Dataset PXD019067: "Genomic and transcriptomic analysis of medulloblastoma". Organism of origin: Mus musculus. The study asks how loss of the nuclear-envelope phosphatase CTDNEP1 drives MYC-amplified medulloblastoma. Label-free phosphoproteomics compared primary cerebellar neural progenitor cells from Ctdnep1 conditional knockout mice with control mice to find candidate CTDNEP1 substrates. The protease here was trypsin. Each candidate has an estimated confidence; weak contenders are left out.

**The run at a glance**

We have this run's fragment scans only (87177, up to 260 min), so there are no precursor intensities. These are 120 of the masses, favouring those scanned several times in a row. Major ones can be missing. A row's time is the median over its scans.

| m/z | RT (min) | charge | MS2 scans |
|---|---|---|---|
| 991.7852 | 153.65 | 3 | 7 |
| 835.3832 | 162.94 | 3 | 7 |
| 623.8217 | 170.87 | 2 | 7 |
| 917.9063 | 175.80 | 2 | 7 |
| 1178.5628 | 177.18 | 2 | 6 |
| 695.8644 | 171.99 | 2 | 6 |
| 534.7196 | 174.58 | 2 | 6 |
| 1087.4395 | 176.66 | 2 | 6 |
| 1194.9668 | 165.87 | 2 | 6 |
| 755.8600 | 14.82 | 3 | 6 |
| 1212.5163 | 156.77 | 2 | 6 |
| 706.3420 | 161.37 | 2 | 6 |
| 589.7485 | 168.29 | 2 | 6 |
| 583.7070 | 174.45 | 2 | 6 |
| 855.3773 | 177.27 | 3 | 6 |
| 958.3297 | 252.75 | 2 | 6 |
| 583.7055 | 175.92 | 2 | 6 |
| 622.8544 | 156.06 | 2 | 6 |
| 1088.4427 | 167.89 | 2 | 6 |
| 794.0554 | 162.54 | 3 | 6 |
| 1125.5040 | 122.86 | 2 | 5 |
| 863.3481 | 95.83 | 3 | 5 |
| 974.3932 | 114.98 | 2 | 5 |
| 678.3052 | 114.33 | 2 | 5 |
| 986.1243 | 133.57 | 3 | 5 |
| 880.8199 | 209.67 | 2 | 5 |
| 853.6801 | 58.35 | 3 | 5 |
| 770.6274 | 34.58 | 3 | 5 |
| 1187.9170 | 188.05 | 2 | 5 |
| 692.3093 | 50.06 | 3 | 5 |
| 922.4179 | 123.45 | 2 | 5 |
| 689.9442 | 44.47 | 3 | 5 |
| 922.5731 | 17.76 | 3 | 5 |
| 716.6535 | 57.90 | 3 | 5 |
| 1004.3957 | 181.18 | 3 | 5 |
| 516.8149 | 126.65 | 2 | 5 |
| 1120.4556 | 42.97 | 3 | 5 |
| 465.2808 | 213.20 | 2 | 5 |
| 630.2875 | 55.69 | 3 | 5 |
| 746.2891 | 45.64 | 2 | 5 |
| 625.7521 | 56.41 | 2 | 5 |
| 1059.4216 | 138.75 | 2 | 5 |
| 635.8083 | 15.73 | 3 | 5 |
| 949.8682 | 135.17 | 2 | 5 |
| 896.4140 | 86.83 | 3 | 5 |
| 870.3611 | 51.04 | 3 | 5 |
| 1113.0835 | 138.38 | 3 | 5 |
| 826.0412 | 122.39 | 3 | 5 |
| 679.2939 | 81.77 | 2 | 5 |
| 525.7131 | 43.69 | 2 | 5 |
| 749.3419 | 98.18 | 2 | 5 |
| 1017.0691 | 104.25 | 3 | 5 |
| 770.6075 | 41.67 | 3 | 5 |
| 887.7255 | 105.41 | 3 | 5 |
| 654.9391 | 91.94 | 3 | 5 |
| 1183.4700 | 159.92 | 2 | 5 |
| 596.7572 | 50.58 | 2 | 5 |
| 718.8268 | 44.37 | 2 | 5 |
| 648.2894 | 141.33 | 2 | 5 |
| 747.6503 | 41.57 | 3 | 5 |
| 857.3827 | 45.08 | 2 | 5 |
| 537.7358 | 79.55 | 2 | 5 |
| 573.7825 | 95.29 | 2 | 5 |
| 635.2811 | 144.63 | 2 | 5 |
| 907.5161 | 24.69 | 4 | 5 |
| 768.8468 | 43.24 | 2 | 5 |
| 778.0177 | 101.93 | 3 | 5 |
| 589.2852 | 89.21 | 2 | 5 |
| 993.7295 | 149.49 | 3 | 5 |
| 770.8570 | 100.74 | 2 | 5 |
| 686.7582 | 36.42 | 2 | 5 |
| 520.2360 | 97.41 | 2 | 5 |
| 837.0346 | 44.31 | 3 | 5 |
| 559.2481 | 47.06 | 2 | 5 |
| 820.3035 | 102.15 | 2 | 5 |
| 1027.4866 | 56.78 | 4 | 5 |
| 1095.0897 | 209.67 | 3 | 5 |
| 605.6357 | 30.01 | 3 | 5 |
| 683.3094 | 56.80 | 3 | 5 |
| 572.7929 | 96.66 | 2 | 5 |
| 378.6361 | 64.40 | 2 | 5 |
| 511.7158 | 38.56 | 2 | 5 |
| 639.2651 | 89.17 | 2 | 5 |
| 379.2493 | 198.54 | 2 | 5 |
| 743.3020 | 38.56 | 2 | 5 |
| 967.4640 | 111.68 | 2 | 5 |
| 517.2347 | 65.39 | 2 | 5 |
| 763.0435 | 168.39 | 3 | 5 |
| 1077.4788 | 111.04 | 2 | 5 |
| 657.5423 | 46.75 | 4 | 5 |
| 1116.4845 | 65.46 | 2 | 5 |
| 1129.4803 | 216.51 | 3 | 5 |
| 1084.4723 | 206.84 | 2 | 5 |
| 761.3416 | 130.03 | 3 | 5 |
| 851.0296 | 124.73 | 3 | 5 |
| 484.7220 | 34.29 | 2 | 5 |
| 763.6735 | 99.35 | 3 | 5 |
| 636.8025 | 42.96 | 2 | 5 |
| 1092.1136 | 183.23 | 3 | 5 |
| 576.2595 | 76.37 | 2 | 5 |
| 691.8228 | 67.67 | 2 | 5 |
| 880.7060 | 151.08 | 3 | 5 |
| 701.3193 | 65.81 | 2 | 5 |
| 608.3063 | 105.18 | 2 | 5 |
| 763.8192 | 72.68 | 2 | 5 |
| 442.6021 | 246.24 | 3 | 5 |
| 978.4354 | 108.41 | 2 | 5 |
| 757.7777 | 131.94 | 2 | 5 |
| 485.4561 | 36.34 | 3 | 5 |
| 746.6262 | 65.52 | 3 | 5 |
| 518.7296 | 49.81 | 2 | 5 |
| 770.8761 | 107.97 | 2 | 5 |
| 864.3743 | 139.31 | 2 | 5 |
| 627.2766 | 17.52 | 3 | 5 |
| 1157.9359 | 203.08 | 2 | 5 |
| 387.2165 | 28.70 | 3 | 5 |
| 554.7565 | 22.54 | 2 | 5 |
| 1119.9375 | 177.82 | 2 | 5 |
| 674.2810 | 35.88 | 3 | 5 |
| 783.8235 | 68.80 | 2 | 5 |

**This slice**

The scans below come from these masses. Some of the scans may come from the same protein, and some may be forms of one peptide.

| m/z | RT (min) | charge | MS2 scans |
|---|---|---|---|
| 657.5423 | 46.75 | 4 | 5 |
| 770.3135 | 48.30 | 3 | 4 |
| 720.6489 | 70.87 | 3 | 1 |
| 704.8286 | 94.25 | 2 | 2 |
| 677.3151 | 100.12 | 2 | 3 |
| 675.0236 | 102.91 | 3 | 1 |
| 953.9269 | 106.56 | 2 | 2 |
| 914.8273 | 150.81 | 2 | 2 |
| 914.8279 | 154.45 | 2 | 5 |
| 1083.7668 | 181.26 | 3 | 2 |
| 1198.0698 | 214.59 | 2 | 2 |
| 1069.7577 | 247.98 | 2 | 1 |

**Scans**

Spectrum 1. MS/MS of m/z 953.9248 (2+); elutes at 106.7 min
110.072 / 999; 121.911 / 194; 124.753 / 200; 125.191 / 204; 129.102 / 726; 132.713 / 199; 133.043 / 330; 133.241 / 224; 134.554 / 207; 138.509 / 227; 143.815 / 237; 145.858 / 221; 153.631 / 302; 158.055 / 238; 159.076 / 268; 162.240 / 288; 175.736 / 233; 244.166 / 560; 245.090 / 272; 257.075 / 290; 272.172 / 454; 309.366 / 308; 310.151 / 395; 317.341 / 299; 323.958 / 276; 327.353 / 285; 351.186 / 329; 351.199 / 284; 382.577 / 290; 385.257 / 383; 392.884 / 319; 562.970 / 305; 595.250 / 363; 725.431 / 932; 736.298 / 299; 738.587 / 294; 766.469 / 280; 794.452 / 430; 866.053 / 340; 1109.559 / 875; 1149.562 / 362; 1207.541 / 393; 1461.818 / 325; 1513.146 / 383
Peptide call: GLC(+57.02)SGPGAGEES(+79.97)PAATLPR - 90%
Source protein: Membrane-associated progesterone receptor component 2 (Pgrmc2, Q80UU9)
Explained peaks:
725.431 → y7
1109.559 → y11-H3PO4
272.172 → y2
794.452 → y8-H3PO4
1207.541 → y11
385.257 → y3
133.043 → imm(C(cam))

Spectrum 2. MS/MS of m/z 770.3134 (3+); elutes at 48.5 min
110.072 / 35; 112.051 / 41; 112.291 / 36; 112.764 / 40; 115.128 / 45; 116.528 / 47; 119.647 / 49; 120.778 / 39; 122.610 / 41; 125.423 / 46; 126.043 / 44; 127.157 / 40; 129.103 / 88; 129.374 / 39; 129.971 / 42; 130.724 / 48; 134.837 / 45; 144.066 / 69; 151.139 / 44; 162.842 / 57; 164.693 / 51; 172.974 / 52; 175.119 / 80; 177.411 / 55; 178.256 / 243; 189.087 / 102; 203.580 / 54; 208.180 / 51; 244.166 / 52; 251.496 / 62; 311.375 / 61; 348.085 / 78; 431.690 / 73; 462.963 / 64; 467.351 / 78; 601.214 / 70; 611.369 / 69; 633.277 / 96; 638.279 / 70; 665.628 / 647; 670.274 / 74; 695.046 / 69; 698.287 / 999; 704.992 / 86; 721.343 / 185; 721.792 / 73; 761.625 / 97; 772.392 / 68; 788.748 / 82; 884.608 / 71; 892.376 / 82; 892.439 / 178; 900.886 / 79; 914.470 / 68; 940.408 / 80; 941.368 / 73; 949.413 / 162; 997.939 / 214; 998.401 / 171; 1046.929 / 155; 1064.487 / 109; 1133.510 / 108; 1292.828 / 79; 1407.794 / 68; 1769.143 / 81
Peptide call: DTPPQGEESHS(+79.97)GDGSTLETER - 75%; or DTPPQGEES(+79.97)HSGDGSTLETER - 15%
Source protein: Condensin complex subunit 2 (Ncaph, Q8C156)
Explained peaks (top candidate):
698.287 → y19³⁺
997.939 → y19-H3PO4²⁺
892.439 → y8
998.401 → y18²⁺
949.413 → y18-H3PO4²⁺
1046.929 → y19²⁺
1064.487 → y10
1133.510 → y11-H3PO4
189.087 → a2
175.119 → y1
900.886 → y17-H3PO4²⁺
638.279 → internal-PPQGEE
110.072 → imm(H)

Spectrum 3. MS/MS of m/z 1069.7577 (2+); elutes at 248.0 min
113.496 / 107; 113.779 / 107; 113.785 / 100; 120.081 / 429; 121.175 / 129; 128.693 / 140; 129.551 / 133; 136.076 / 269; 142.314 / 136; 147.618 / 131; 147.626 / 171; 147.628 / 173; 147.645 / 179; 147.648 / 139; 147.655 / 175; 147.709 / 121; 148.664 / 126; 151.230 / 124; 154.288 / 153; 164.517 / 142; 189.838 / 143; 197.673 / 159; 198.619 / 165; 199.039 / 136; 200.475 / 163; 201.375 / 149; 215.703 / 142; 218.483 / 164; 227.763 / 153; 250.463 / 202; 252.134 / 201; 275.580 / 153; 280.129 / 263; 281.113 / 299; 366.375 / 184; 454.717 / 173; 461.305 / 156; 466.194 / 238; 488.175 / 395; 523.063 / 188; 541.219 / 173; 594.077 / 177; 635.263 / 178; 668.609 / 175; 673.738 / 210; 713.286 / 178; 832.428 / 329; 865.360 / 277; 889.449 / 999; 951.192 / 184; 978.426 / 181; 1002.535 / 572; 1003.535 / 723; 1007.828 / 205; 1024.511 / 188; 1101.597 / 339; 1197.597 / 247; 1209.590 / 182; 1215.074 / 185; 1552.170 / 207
Peptide call: no confident match

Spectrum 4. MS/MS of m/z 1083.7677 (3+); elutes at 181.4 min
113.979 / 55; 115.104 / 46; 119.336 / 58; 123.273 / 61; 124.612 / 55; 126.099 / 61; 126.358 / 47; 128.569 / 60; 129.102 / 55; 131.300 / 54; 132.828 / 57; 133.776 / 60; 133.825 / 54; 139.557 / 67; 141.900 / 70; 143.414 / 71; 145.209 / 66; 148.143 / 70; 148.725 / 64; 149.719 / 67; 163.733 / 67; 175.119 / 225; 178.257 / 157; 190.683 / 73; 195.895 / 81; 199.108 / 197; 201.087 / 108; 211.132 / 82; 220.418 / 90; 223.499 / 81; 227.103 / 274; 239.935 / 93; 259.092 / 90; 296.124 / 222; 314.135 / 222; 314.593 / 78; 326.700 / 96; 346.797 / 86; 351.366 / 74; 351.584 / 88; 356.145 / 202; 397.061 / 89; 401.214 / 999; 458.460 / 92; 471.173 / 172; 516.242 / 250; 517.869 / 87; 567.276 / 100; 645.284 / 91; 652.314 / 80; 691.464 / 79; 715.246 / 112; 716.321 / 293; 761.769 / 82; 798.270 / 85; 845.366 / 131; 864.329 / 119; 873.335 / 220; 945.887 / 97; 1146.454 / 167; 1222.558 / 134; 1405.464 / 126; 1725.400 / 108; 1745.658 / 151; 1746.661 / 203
Peptide call: (+42.01)-AAPESLS(+79.97)PGATAEEAPEEDEDDAEAEDPER - 70%; or (+42.01)-AAPES(+79.97)LSPGATAEEAPEEDEDDAEAEDPER - 15%
Source protein: MPN domain-containing protein (Mpnd, Q3TV65)
Explained peaks (top candidate):
401.214 → y3
716.321 → y6
516.242 → y4
175.119 → y1
314.135 → internal-PES
296.124 → internal-PES-H2O
873.335 → y15²⁺
1746.661 → y15 isotope
356.145 → internal-PEE
471.173 → internal-PEED
1146.454 → y10
1745.658 → y15
845.366 → y7
864.329 → y15-H2O²⁺
715.246 → internal-PEEDED
645.284 → y5

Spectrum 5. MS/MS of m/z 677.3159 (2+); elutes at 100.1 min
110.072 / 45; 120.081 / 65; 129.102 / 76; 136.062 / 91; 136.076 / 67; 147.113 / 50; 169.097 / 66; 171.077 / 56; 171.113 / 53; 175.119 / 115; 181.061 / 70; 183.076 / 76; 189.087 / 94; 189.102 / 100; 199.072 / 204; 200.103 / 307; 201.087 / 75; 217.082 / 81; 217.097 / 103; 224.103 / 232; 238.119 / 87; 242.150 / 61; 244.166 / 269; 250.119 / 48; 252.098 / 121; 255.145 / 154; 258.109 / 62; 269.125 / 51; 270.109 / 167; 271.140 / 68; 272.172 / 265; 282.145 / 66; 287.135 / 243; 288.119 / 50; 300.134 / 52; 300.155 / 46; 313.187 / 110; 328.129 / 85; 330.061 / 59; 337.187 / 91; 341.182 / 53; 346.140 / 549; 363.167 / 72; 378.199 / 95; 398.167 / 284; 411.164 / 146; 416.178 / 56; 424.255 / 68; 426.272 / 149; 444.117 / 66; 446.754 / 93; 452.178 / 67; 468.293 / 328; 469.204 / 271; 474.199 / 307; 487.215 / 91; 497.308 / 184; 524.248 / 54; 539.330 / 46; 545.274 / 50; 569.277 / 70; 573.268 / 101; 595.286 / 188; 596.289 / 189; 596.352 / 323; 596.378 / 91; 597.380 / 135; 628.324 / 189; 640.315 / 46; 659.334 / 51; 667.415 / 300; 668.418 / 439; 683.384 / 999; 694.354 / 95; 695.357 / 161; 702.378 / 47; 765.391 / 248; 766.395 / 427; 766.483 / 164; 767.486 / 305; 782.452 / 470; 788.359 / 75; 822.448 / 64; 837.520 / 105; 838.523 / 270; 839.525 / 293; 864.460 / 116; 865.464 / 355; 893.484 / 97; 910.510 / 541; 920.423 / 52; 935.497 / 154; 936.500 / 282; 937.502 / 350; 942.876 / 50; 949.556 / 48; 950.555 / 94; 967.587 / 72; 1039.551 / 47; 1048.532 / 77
Peptide call: S(+79.97)FEQVSGAPVPR - 99%
Source protein: Hyccin (Hycc1, Q6P9N1)
Explained peaks:
683.384 → y7
346.140 → b3-H3PO4
910.510 → y9
782.452 → y8
468.293 → y4
596.352 → y6
474.199 → b4-H3PO4
272.172 → y2
628.324 → prec-H3PO4²⁺
255.145 → y2-NH3
175.119 → y1
217.097 → b2-H3PO4
573.268 → b5-H3PO4
893.484 → y9-NH3
446.754 → y9-H2O²⁺
788.359 → b8-H3PO4
444.117 → b3
120.081 → imm(F)
1039.551 → y10
539.330 → y5

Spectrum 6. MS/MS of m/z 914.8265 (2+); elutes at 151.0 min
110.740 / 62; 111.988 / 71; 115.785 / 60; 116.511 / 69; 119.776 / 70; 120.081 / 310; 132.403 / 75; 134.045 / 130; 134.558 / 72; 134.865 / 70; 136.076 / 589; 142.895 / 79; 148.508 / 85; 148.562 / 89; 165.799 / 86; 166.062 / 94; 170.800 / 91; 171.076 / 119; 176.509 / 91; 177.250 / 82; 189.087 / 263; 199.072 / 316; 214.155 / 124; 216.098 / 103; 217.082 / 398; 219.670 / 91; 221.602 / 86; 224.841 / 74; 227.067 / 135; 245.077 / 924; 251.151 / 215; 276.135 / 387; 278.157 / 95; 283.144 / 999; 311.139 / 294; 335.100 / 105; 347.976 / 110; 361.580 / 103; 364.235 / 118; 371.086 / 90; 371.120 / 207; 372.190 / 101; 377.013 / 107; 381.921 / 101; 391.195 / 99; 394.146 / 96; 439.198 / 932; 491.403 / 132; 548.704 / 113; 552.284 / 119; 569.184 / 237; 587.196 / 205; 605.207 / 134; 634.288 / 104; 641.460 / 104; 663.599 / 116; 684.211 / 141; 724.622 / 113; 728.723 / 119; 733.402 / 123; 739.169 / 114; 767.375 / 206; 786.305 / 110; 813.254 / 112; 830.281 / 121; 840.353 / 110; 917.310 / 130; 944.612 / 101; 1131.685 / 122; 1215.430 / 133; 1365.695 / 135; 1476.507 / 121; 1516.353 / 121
Peptide call: YFQISQDEDGS(+79.97)ESED - 55%; or YFQISQDEDGSES(+79.97)ED - 35%
Source protein: Ribosomal protein eL22-like 1 (Rpl22l1, Q9D7S7)
Explained peaks (top candidate):
283.144 → a2
439.198 → b3
245.077 → y2-H2O
136.076 → imm(Y)
120.081 → imm(F)
311.139 → b2
767.375 → b6
605.207 → y6-H3PO4
134.045 → y1
552.284 → b4

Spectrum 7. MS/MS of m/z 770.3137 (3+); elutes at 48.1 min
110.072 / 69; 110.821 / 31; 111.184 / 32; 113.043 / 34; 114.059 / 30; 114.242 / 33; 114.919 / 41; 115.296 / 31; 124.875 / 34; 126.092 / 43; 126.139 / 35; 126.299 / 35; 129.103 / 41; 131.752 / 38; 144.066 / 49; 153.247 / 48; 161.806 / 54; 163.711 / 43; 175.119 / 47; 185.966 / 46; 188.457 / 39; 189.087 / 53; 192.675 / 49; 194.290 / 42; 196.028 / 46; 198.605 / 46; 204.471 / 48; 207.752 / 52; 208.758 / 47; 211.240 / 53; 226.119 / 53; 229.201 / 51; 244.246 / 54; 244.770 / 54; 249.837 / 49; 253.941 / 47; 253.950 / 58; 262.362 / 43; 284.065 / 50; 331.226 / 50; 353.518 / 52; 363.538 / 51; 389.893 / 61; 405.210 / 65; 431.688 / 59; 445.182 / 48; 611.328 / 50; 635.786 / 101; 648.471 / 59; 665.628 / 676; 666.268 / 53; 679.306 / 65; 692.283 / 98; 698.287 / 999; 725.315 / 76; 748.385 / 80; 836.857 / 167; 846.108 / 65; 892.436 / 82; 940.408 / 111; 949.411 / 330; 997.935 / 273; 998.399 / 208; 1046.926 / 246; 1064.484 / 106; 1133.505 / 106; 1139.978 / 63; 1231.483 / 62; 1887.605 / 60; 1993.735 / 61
Peptide call: DTPPQGEESHS(+79.97)GDGSTLETER - 98%
Source protein: Condensin complex subunit 2 (Ncaph, Q8C156)
Explained peaks:
698.287 → y19³⁺
949.411 → y18-H3PO4²⁺
997.935 → y19-H3PO4²⁺
1046.926 → y19²⁺
998.399 → y18²⁺
836.857 → y16-H3PO4²⁺
1064.484 → y10
1133.505 → y11-H3PO4
635.786 → y12-H3PO4²⁺
892.436 → y8
748.385 → y6
725.315 → b7
110.072 → imm(H)
405.210 → y3
679.306 → y13-H3PO4²⁺
1231.483 → y11
189.087 → a2
175.119 → y1

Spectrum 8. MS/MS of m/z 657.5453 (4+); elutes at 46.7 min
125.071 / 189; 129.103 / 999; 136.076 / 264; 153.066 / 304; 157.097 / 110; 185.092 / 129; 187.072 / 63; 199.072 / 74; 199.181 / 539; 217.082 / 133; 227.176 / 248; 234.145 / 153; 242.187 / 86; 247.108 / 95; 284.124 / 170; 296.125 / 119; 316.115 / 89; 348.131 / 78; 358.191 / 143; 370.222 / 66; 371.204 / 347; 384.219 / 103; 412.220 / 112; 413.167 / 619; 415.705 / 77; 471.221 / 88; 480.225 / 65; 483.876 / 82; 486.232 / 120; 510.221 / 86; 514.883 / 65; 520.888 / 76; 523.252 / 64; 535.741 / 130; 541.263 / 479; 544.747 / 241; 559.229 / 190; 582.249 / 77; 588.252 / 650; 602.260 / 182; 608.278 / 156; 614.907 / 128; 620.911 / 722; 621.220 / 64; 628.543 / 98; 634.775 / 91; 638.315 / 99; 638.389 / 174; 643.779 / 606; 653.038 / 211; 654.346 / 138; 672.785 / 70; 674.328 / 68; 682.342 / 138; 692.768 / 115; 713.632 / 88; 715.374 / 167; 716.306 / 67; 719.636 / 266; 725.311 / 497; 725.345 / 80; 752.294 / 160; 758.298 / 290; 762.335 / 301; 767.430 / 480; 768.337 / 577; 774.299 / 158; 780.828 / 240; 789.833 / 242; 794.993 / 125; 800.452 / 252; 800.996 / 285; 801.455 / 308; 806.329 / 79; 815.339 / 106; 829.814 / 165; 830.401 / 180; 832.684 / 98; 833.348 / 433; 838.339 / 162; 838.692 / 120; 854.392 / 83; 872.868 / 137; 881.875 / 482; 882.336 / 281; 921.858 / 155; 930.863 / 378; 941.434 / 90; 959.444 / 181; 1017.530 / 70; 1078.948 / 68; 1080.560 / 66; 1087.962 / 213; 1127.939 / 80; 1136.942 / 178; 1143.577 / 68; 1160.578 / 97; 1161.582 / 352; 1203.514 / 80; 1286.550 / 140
Peptide call: LLKPGEEPSEYT(+79.97)DEEDTKDHSK - 90%
Source protein: Membrane-associated progesterone receptor component 2 (Pgrmc2, Q80UU9)
Explained peaks:
129.103 → y1-H2O
620.911 → y15³⁺
413.167 → internal-PGEE
643.779 → y11-H3PO4²⁺
199.181 → a2
725.311 → y12-H3PO4²⁺
881.875 → y15-H3PO4²⁺
767.430 → b7
833.348 → y14-H3PO4²⁺
930.863 → y15²⁺
371.204 → y3
758.298 → y19³⁺
800.996 → y20³⁺
882.336 → y14²⁺
136.076 → imm(Y)
227.176 → b2
789.833 → y13-H3PO4²⁺
544.747 → y9²⁺
1087.962 → y19-H3PO4²⁺
653.038 → prec-H2O⁴⁺
602.260 → y10²⁺
959.444 → y8
830.401 → y7
1136.942 → y19²⁺
638.389 → b6
284.124 → internal-PGE
715.374 → y6
829.814 → y13-H2O²⁺
774.299 → y12²⁺
921.858 → y15-H2O²⁺
234.145 → y2
358.191 → y6²⁺
1286.550 → y11-H3PO4
217.082 → internal-SE
535.741 → y9-H2O²⁺
185.092 → internal-PS
838.692 → y21³⁺
486.232 → y4
692.768 → y11²⁺
412.220 → internal-KPGE
157.097 → internal-PS-CO
384.219 → b7²⁺
941.434 → y8-H2O
316.115 → internal-GEE
471.221 → y8-H2O²⁺
510.221 → internal-PGEEP
242.187 → internal-LK
1203.514 → y10
1127.939 → y19-H2O²⁺
415.705 → y7²⁺
199.072 → internal-SE-H2O
1080.560 → b10
480.225 → y8²⁺
187.072 → internal-GE

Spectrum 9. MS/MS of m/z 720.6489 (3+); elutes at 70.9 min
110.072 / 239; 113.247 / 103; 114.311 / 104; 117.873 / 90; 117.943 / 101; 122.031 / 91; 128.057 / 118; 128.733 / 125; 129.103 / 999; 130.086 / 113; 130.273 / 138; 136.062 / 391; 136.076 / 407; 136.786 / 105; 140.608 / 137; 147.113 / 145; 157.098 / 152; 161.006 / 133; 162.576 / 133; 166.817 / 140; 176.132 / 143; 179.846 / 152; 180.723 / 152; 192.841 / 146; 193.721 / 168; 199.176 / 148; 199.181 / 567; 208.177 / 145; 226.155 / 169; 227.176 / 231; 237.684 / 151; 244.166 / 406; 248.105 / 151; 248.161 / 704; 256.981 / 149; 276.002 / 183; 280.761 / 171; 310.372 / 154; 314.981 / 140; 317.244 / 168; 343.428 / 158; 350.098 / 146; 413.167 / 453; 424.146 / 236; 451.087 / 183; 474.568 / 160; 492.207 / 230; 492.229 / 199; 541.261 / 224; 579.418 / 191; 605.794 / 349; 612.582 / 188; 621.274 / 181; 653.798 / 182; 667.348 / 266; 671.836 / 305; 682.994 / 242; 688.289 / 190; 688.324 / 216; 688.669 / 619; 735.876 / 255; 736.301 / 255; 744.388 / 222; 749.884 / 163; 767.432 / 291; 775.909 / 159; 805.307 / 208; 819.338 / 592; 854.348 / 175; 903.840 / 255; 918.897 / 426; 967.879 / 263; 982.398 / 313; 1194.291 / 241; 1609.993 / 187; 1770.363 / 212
Relative to scan 8, the neutral mass is about 467.23 Da lighter. Shared peaks include that scan's b2 and b7. Moved by the same mass: scan 8's y8 to 492.229 (y4 here), y10 to 736.301 (y6 here).
Peptide call: LLKPGEEPSEYT(+79.97)DEEDTK - 90%; or LLKPGEEPS(+79.97)EYTDEEDTK - 5%
Source protein: Membrane-associated progesterone receptor component 2 (Pgrmc2, Q80UU9)
Explained peaks (top candidate):
129.103 → y1-H2O
248.161 → y2
819.338 → y7-H3PO4
199.181 → a2
413.167 → internal-PGEE
136.076 → imm(Y)
982.398 → y8-H3PO4
767.432 → b7
736.301 → y6
227.176 → b2
492.229 → y4
621.274 → y5
854.348 → y15-H3PO4²⁺
147.113 → y1
130.086 → y1-NH3

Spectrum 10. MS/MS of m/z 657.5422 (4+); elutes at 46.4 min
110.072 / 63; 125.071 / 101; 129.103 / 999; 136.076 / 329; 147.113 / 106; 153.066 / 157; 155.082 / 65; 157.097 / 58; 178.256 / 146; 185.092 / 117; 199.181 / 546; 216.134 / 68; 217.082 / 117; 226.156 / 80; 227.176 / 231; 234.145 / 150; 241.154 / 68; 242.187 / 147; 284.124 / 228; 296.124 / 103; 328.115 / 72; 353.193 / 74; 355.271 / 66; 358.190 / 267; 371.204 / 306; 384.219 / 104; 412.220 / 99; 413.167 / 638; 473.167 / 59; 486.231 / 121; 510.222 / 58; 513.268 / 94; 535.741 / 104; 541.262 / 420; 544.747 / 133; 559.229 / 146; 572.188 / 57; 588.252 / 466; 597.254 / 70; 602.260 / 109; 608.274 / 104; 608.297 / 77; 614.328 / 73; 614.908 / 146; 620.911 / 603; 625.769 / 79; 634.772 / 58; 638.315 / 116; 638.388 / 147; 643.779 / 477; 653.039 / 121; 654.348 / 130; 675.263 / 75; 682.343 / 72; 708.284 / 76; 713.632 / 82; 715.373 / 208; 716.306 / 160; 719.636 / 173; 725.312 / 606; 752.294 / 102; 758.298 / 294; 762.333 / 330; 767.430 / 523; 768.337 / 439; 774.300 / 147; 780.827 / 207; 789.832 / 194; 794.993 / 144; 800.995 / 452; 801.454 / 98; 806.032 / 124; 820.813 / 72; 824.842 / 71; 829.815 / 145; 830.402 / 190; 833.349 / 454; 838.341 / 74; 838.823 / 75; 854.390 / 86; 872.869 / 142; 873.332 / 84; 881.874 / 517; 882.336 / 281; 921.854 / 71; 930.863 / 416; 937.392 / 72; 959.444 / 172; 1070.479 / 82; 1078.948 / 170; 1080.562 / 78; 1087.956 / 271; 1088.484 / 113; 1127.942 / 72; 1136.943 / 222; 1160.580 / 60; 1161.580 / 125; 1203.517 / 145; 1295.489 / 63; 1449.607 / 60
The same precursor as scan 8 and at about the same time. Recurring here: scan 8's y10²⁺, y12²⁺, y14²⁺, y15²⁺, y15³⁺, y19²⁺, y19³⁺ and y20³⁺.
Peptide call: LLKPGEEPSEYT(+79.97)DEEDTKDHSK - 99%
Source protein: Membrane-associated progesterone receptor component 2 (Pgrmc2, Q80UU9)
Explained peaks:
129.103 → y1-H2O
413.167 → internal-PGEE
725.312 → y12-H3PO4²⁺
620.911 → y15³⁺
199.181 → a2
767.430 → b7
881.874 → y15-H3PO4²⁺
643.779 → y11-H3PO4²⁺
833.349 → y14-H3PO4²⁺
800.995 → y20³⁺
930.863 → y15²⁺
136.076 → imm(Y)
371.204 → y3
758.298 → y19³⁺
882.336 → y14²⁺
1087.956 → y19-H3PO4²⁺
358.190 → y6²⁺
227.176 → b2
284.124 → internal-PGE
1136.943 → y19²⁺
715.373 → y6
789.832 → y13-H3PO4²⁺
830.402 → y7
959.444 → y8
234.145 → y2
242.187 → internal-LK
774.300 → y12²⁺
638.388 → b6
829.815 → y13-H2O²⁺
1203.517 → y10
544.747 → y9²⁺
486.231 → y4
653.039 → prec-H2O⁴⁺
185.092 → internal-PS
217.082 → internal-SE
1088.484 → y9
602.260 → y10²⁺
147.113 → y1
535.741 → y9-H2O²⁺
384.219 → b7²⁺
412.220 → internal-KPGE
873.332 → y14-H2O²⁺
1070.479 → y9-H2O
226.156 → internal-KP
1080.562 → b10
838.823 → y13²⁺
353.193 → y3-H2O
614.328 → y5
1127.942 → y19-H2O²⁺
921.854 → y15-H2O²⁺
597.254 → internal-PGEEPS
216.134 → y2-H2O
355.271 → b3
155.082 → internal-PG
110.072 → imm(H)
1449.607 → y12-H3PO4
157.097 → internal-PS-CO
510.222 → internal-PGEEP

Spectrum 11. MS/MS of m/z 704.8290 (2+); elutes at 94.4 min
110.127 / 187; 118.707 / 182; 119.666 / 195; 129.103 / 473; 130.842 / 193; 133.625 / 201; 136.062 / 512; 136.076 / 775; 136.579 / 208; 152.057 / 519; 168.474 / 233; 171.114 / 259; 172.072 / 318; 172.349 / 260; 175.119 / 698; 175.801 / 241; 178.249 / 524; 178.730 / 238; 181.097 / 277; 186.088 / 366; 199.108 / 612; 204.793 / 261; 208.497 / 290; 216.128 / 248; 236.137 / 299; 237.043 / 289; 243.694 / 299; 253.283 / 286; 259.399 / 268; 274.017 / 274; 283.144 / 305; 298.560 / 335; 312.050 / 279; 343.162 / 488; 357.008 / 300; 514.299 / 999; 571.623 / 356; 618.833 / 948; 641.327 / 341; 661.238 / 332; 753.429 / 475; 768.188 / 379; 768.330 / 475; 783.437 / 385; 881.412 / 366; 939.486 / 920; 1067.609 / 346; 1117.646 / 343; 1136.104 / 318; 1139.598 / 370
Peptide call: GQQDVLSS(+79.97)PLER - 80%; or GQQDVLS(+79.97)SPLER - 10%
Source protein: Condensin complex subunit 2 (Ncaph, Q8C156)
Explained peaks (top candidate):
514.299 → y4
175.119 → y1
768.330 → y6
783.437 → y7-H3PO4
186.088 → b2
881.412 → y7
641.327 → b6

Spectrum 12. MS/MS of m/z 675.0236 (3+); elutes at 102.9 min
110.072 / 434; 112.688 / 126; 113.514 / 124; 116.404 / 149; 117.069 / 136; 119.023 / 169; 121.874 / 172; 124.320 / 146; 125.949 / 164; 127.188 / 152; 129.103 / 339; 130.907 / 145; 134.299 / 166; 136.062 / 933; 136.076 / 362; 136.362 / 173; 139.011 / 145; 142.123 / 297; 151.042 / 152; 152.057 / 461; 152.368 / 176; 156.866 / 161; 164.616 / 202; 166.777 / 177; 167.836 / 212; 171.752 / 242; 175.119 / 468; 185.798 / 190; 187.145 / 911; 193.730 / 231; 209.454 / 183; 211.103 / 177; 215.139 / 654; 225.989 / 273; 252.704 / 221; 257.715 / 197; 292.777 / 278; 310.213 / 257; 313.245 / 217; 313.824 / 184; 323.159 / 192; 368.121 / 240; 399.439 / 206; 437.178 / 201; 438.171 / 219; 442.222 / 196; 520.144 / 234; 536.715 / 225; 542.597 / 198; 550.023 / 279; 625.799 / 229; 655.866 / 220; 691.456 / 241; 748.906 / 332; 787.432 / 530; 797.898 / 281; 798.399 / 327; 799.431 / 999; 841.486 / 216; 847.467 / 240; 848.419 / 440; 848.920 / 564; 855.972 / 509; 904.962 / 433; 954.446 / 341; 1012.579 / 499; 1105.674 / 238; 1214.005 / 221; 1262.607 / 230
Peptide call: LTLTSSQS(+79.97)LPKPSSQGLAK - 45%; or LTLTSS(+79.97)QSLPKPSSQGLAK - 35%; or LTLTS(+79.97)SQSLPKPSSQGLAK - 15%
Source protein: Hyccin (Hycc1, Q6P9N1)
Explained peaks (top candidate):
799.431 → y16-H3PO4²⁺
187.145 → a2
215.139 → b2
848.920 → y16²⁺ isotope
787.432 → y8
855.972 → y17-H3PO4²⁺
1012.579 → y10
848.419 → y16²⁺
904.962 → y17²⁺
129.103 → y1-H2O
748.906 → y15-H3PO4²⁺
798.399 → y15²⁺ isotope
797.898 → y15²⁺
310.213 → b3-H2O

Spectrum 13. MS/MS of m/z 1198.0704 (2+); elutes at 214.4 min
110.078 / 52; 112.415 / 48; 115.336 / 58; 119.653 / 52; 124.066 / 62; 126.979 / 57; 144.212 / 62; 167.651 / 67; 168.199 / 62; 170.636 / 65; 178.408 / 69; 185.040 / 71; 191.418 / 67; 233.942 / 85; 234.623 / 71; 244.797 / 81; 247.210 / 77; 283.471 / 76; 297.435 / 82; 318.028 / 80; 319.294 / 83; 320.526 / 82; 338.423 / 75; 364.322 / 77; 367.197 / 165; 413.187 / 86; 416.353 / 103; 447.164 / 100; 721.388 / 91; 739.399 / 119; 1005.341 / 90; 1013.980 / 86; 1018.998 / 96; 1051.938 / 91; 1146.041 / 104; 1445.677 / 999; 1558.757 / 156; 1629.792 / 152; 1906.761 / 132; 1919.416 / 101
Peptide call: T(+79.97)PSVTSLALPTTVEELEDEGAR - 50%; or TPS(+79.97)VTSLALPTTVEELEDEGAR - 5%
Source protein: U3 small nucleolar RNA-associated protein 14 homolog A (Utp14a, Q640M1), if the peptide is right
Explained peaks (top candidate):
1445.677 → y13
367.197 → b4-H3PO4
1558.757 → y14
1629.792 → y15
739.399 → b8-H3PO4
447.164 → b4-H2O

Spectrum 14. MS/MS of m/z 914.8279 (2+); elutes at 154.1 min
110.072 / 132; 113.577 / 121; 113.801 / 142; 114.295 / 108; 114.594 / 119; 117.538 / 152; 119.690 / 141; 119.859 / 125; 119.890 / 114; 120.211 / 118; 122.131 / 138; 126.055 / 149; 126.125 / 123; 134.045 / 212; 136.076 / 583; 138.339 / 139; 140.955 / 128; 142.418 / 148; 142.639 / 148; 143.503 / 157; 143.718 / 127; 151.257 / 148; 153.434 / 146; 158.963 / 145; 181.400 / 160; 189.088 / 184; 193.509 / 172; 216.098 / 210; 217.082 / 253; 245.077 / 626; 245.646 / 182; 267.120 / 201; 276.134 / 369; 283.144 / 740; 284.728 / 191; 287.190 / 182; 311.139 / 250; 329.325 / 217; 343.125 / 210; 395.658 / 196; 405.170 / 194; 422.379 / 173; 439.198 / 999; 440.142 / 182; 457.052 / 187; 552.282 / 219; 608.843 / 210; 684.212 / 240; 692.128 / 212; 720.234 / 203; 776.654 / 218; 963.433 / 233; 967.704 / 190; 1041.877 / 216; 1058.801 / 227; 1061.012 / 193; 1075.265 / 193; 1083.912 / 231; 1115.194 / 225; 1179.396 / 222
Peptide call: YFQISQDEDGS(+79.97)ESED - 55%; or YFQISQDEDGSES(+79.97)ED - 30%; or YFQIS(+79.97)QDEDGSESED - 5%
Source protein: Ribosomal protein eL22-like 1 (Rpl22l1, Q9D7S7)
Explained peaks (top candidate):
439.198 → b3
283.144 → a2
245.077 → y2-H2O
136.076 → imm(Y)
311.139 → b2
1179.396 → y11-H3PO4
552.282 → b4
134.045 → y1
720.234 → y7-H3PO4

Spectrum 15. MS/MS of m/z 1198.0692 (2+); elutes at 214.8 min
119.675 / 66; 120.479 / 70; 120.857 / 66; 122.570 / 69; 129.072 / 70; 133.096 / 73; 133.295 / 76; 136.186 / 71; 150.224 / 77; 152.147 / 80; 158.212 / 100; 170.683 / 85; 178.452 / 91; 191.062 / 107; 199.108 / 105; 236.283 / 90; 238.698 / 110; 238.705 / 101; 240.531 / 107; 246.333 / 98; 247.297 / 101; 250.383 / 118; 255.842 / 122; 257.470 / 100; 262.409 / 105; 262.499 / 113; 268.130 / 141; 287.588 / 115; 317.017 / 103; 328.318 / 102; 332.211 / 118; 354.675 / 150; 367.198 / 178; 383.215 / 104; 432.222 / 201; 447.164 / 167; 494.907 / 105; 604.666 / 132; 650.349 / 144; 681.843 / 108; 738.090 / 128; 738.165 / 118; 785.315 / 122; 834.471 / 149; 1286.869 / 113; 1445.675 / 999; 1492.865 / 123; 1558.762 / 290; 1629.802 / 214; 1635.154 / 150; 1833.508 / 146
Peptide call: TPS(+79.97)VTSLALPTTVEELEDEGAR - 55%; or T(+79.97)PSVTSLALPTTVEELEDEGAR - 15%; or TPSVTS(+79.97)LALPTTVEELEDEGAR - 10%; or TPSVT(+79.97)SLALPTTVEELEDEGAR - 5%
Source protein: U3 small nucleolar RNA-associated protein 14 homolog A (Utp14a, Q640M1)
Explained peaks (top candidate):
1445.675 → y13
1558.762 → y14
1629.802 → y15
432.222 → y4
367.198 → b4-H3PO4
447.164 → b4-H2O
268.130 → b3-H3PO4
199.108 → b2

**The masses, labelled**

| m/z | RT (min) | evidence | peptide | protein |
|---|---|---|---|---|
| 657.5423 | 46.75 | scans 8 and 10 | LLKPGEEPSEYT(+79.97)DEEDTKDHSK | Pgrmc2 |
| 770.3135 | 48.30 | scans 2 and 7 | DTPPQGEESHS(+79.97)GDGSTLETER | Ncaph |
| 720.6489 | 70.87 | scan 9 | LLKPGEEPSEYT(+79.97)DEEDTK (site uncertain) | Pgrmc2 |
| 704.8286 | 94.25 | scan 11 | GQQDVLSS(+79.97)PLER (site uncertain) | Ncaph |
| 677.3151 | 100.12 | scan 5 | S(+79.97)FEQVSGAPVPR | Hycc1 |
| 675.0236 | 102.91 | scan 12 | LTLTSSQS(+79.97)LPKPSSQGLAK (site uncertain) | Hycc1 |
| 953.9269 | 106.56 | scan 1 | GLC(+57.02)SGPGAGEES(+79.97)PAATLPR | Pgrmc2 |
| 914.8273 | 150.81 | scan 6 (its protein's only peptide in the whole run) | YFQISQDEDGS(+79.97)ESED (site uncertain) | Rpl22l1 (rests on one peptide) |
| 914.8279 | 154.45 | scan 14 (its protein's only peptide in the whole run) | YFQISQDEDGS(+79.97)ESED (site uncertain) | Rpl22l1 (rests on one peptide) |
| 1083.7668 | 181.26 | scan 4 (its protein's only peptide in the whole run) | (+42.01)-AAPESLS(+79.97)PGATAEEAPEEDEDDAEAEDPER (site uncertain) | Mpnd (rests on one peptide) |
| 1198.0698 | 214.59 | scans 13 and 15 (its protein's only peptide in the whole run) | TPS(+79.97)VTSLALPTTVEELEDEGAR (site uncertain) | Utp14a (rests on one peptide) |
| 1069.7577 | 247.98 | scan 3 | unlabelled | - |

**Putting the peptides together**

- Scans 1, 8, 9 and 10: 3 peptides of Membrane-associated progesterone receptor component 2 (Pgrmc2, Q80UU9). These scans cover residues 73-91 and 194-215 of its 217 residues.
- Scans 2, 7 and 11: 2 peptides of Condensin complex subunit 2 (Ncaph, Q8C156). These scans cover residues 18-29 and 181-201 of its 731 residues.
- Scans 5 and 12: 2 peptides of Hyccin (Hycc1, Q6P9N1). These scans cover residues 426-444 and 453-464 of its 521 residues.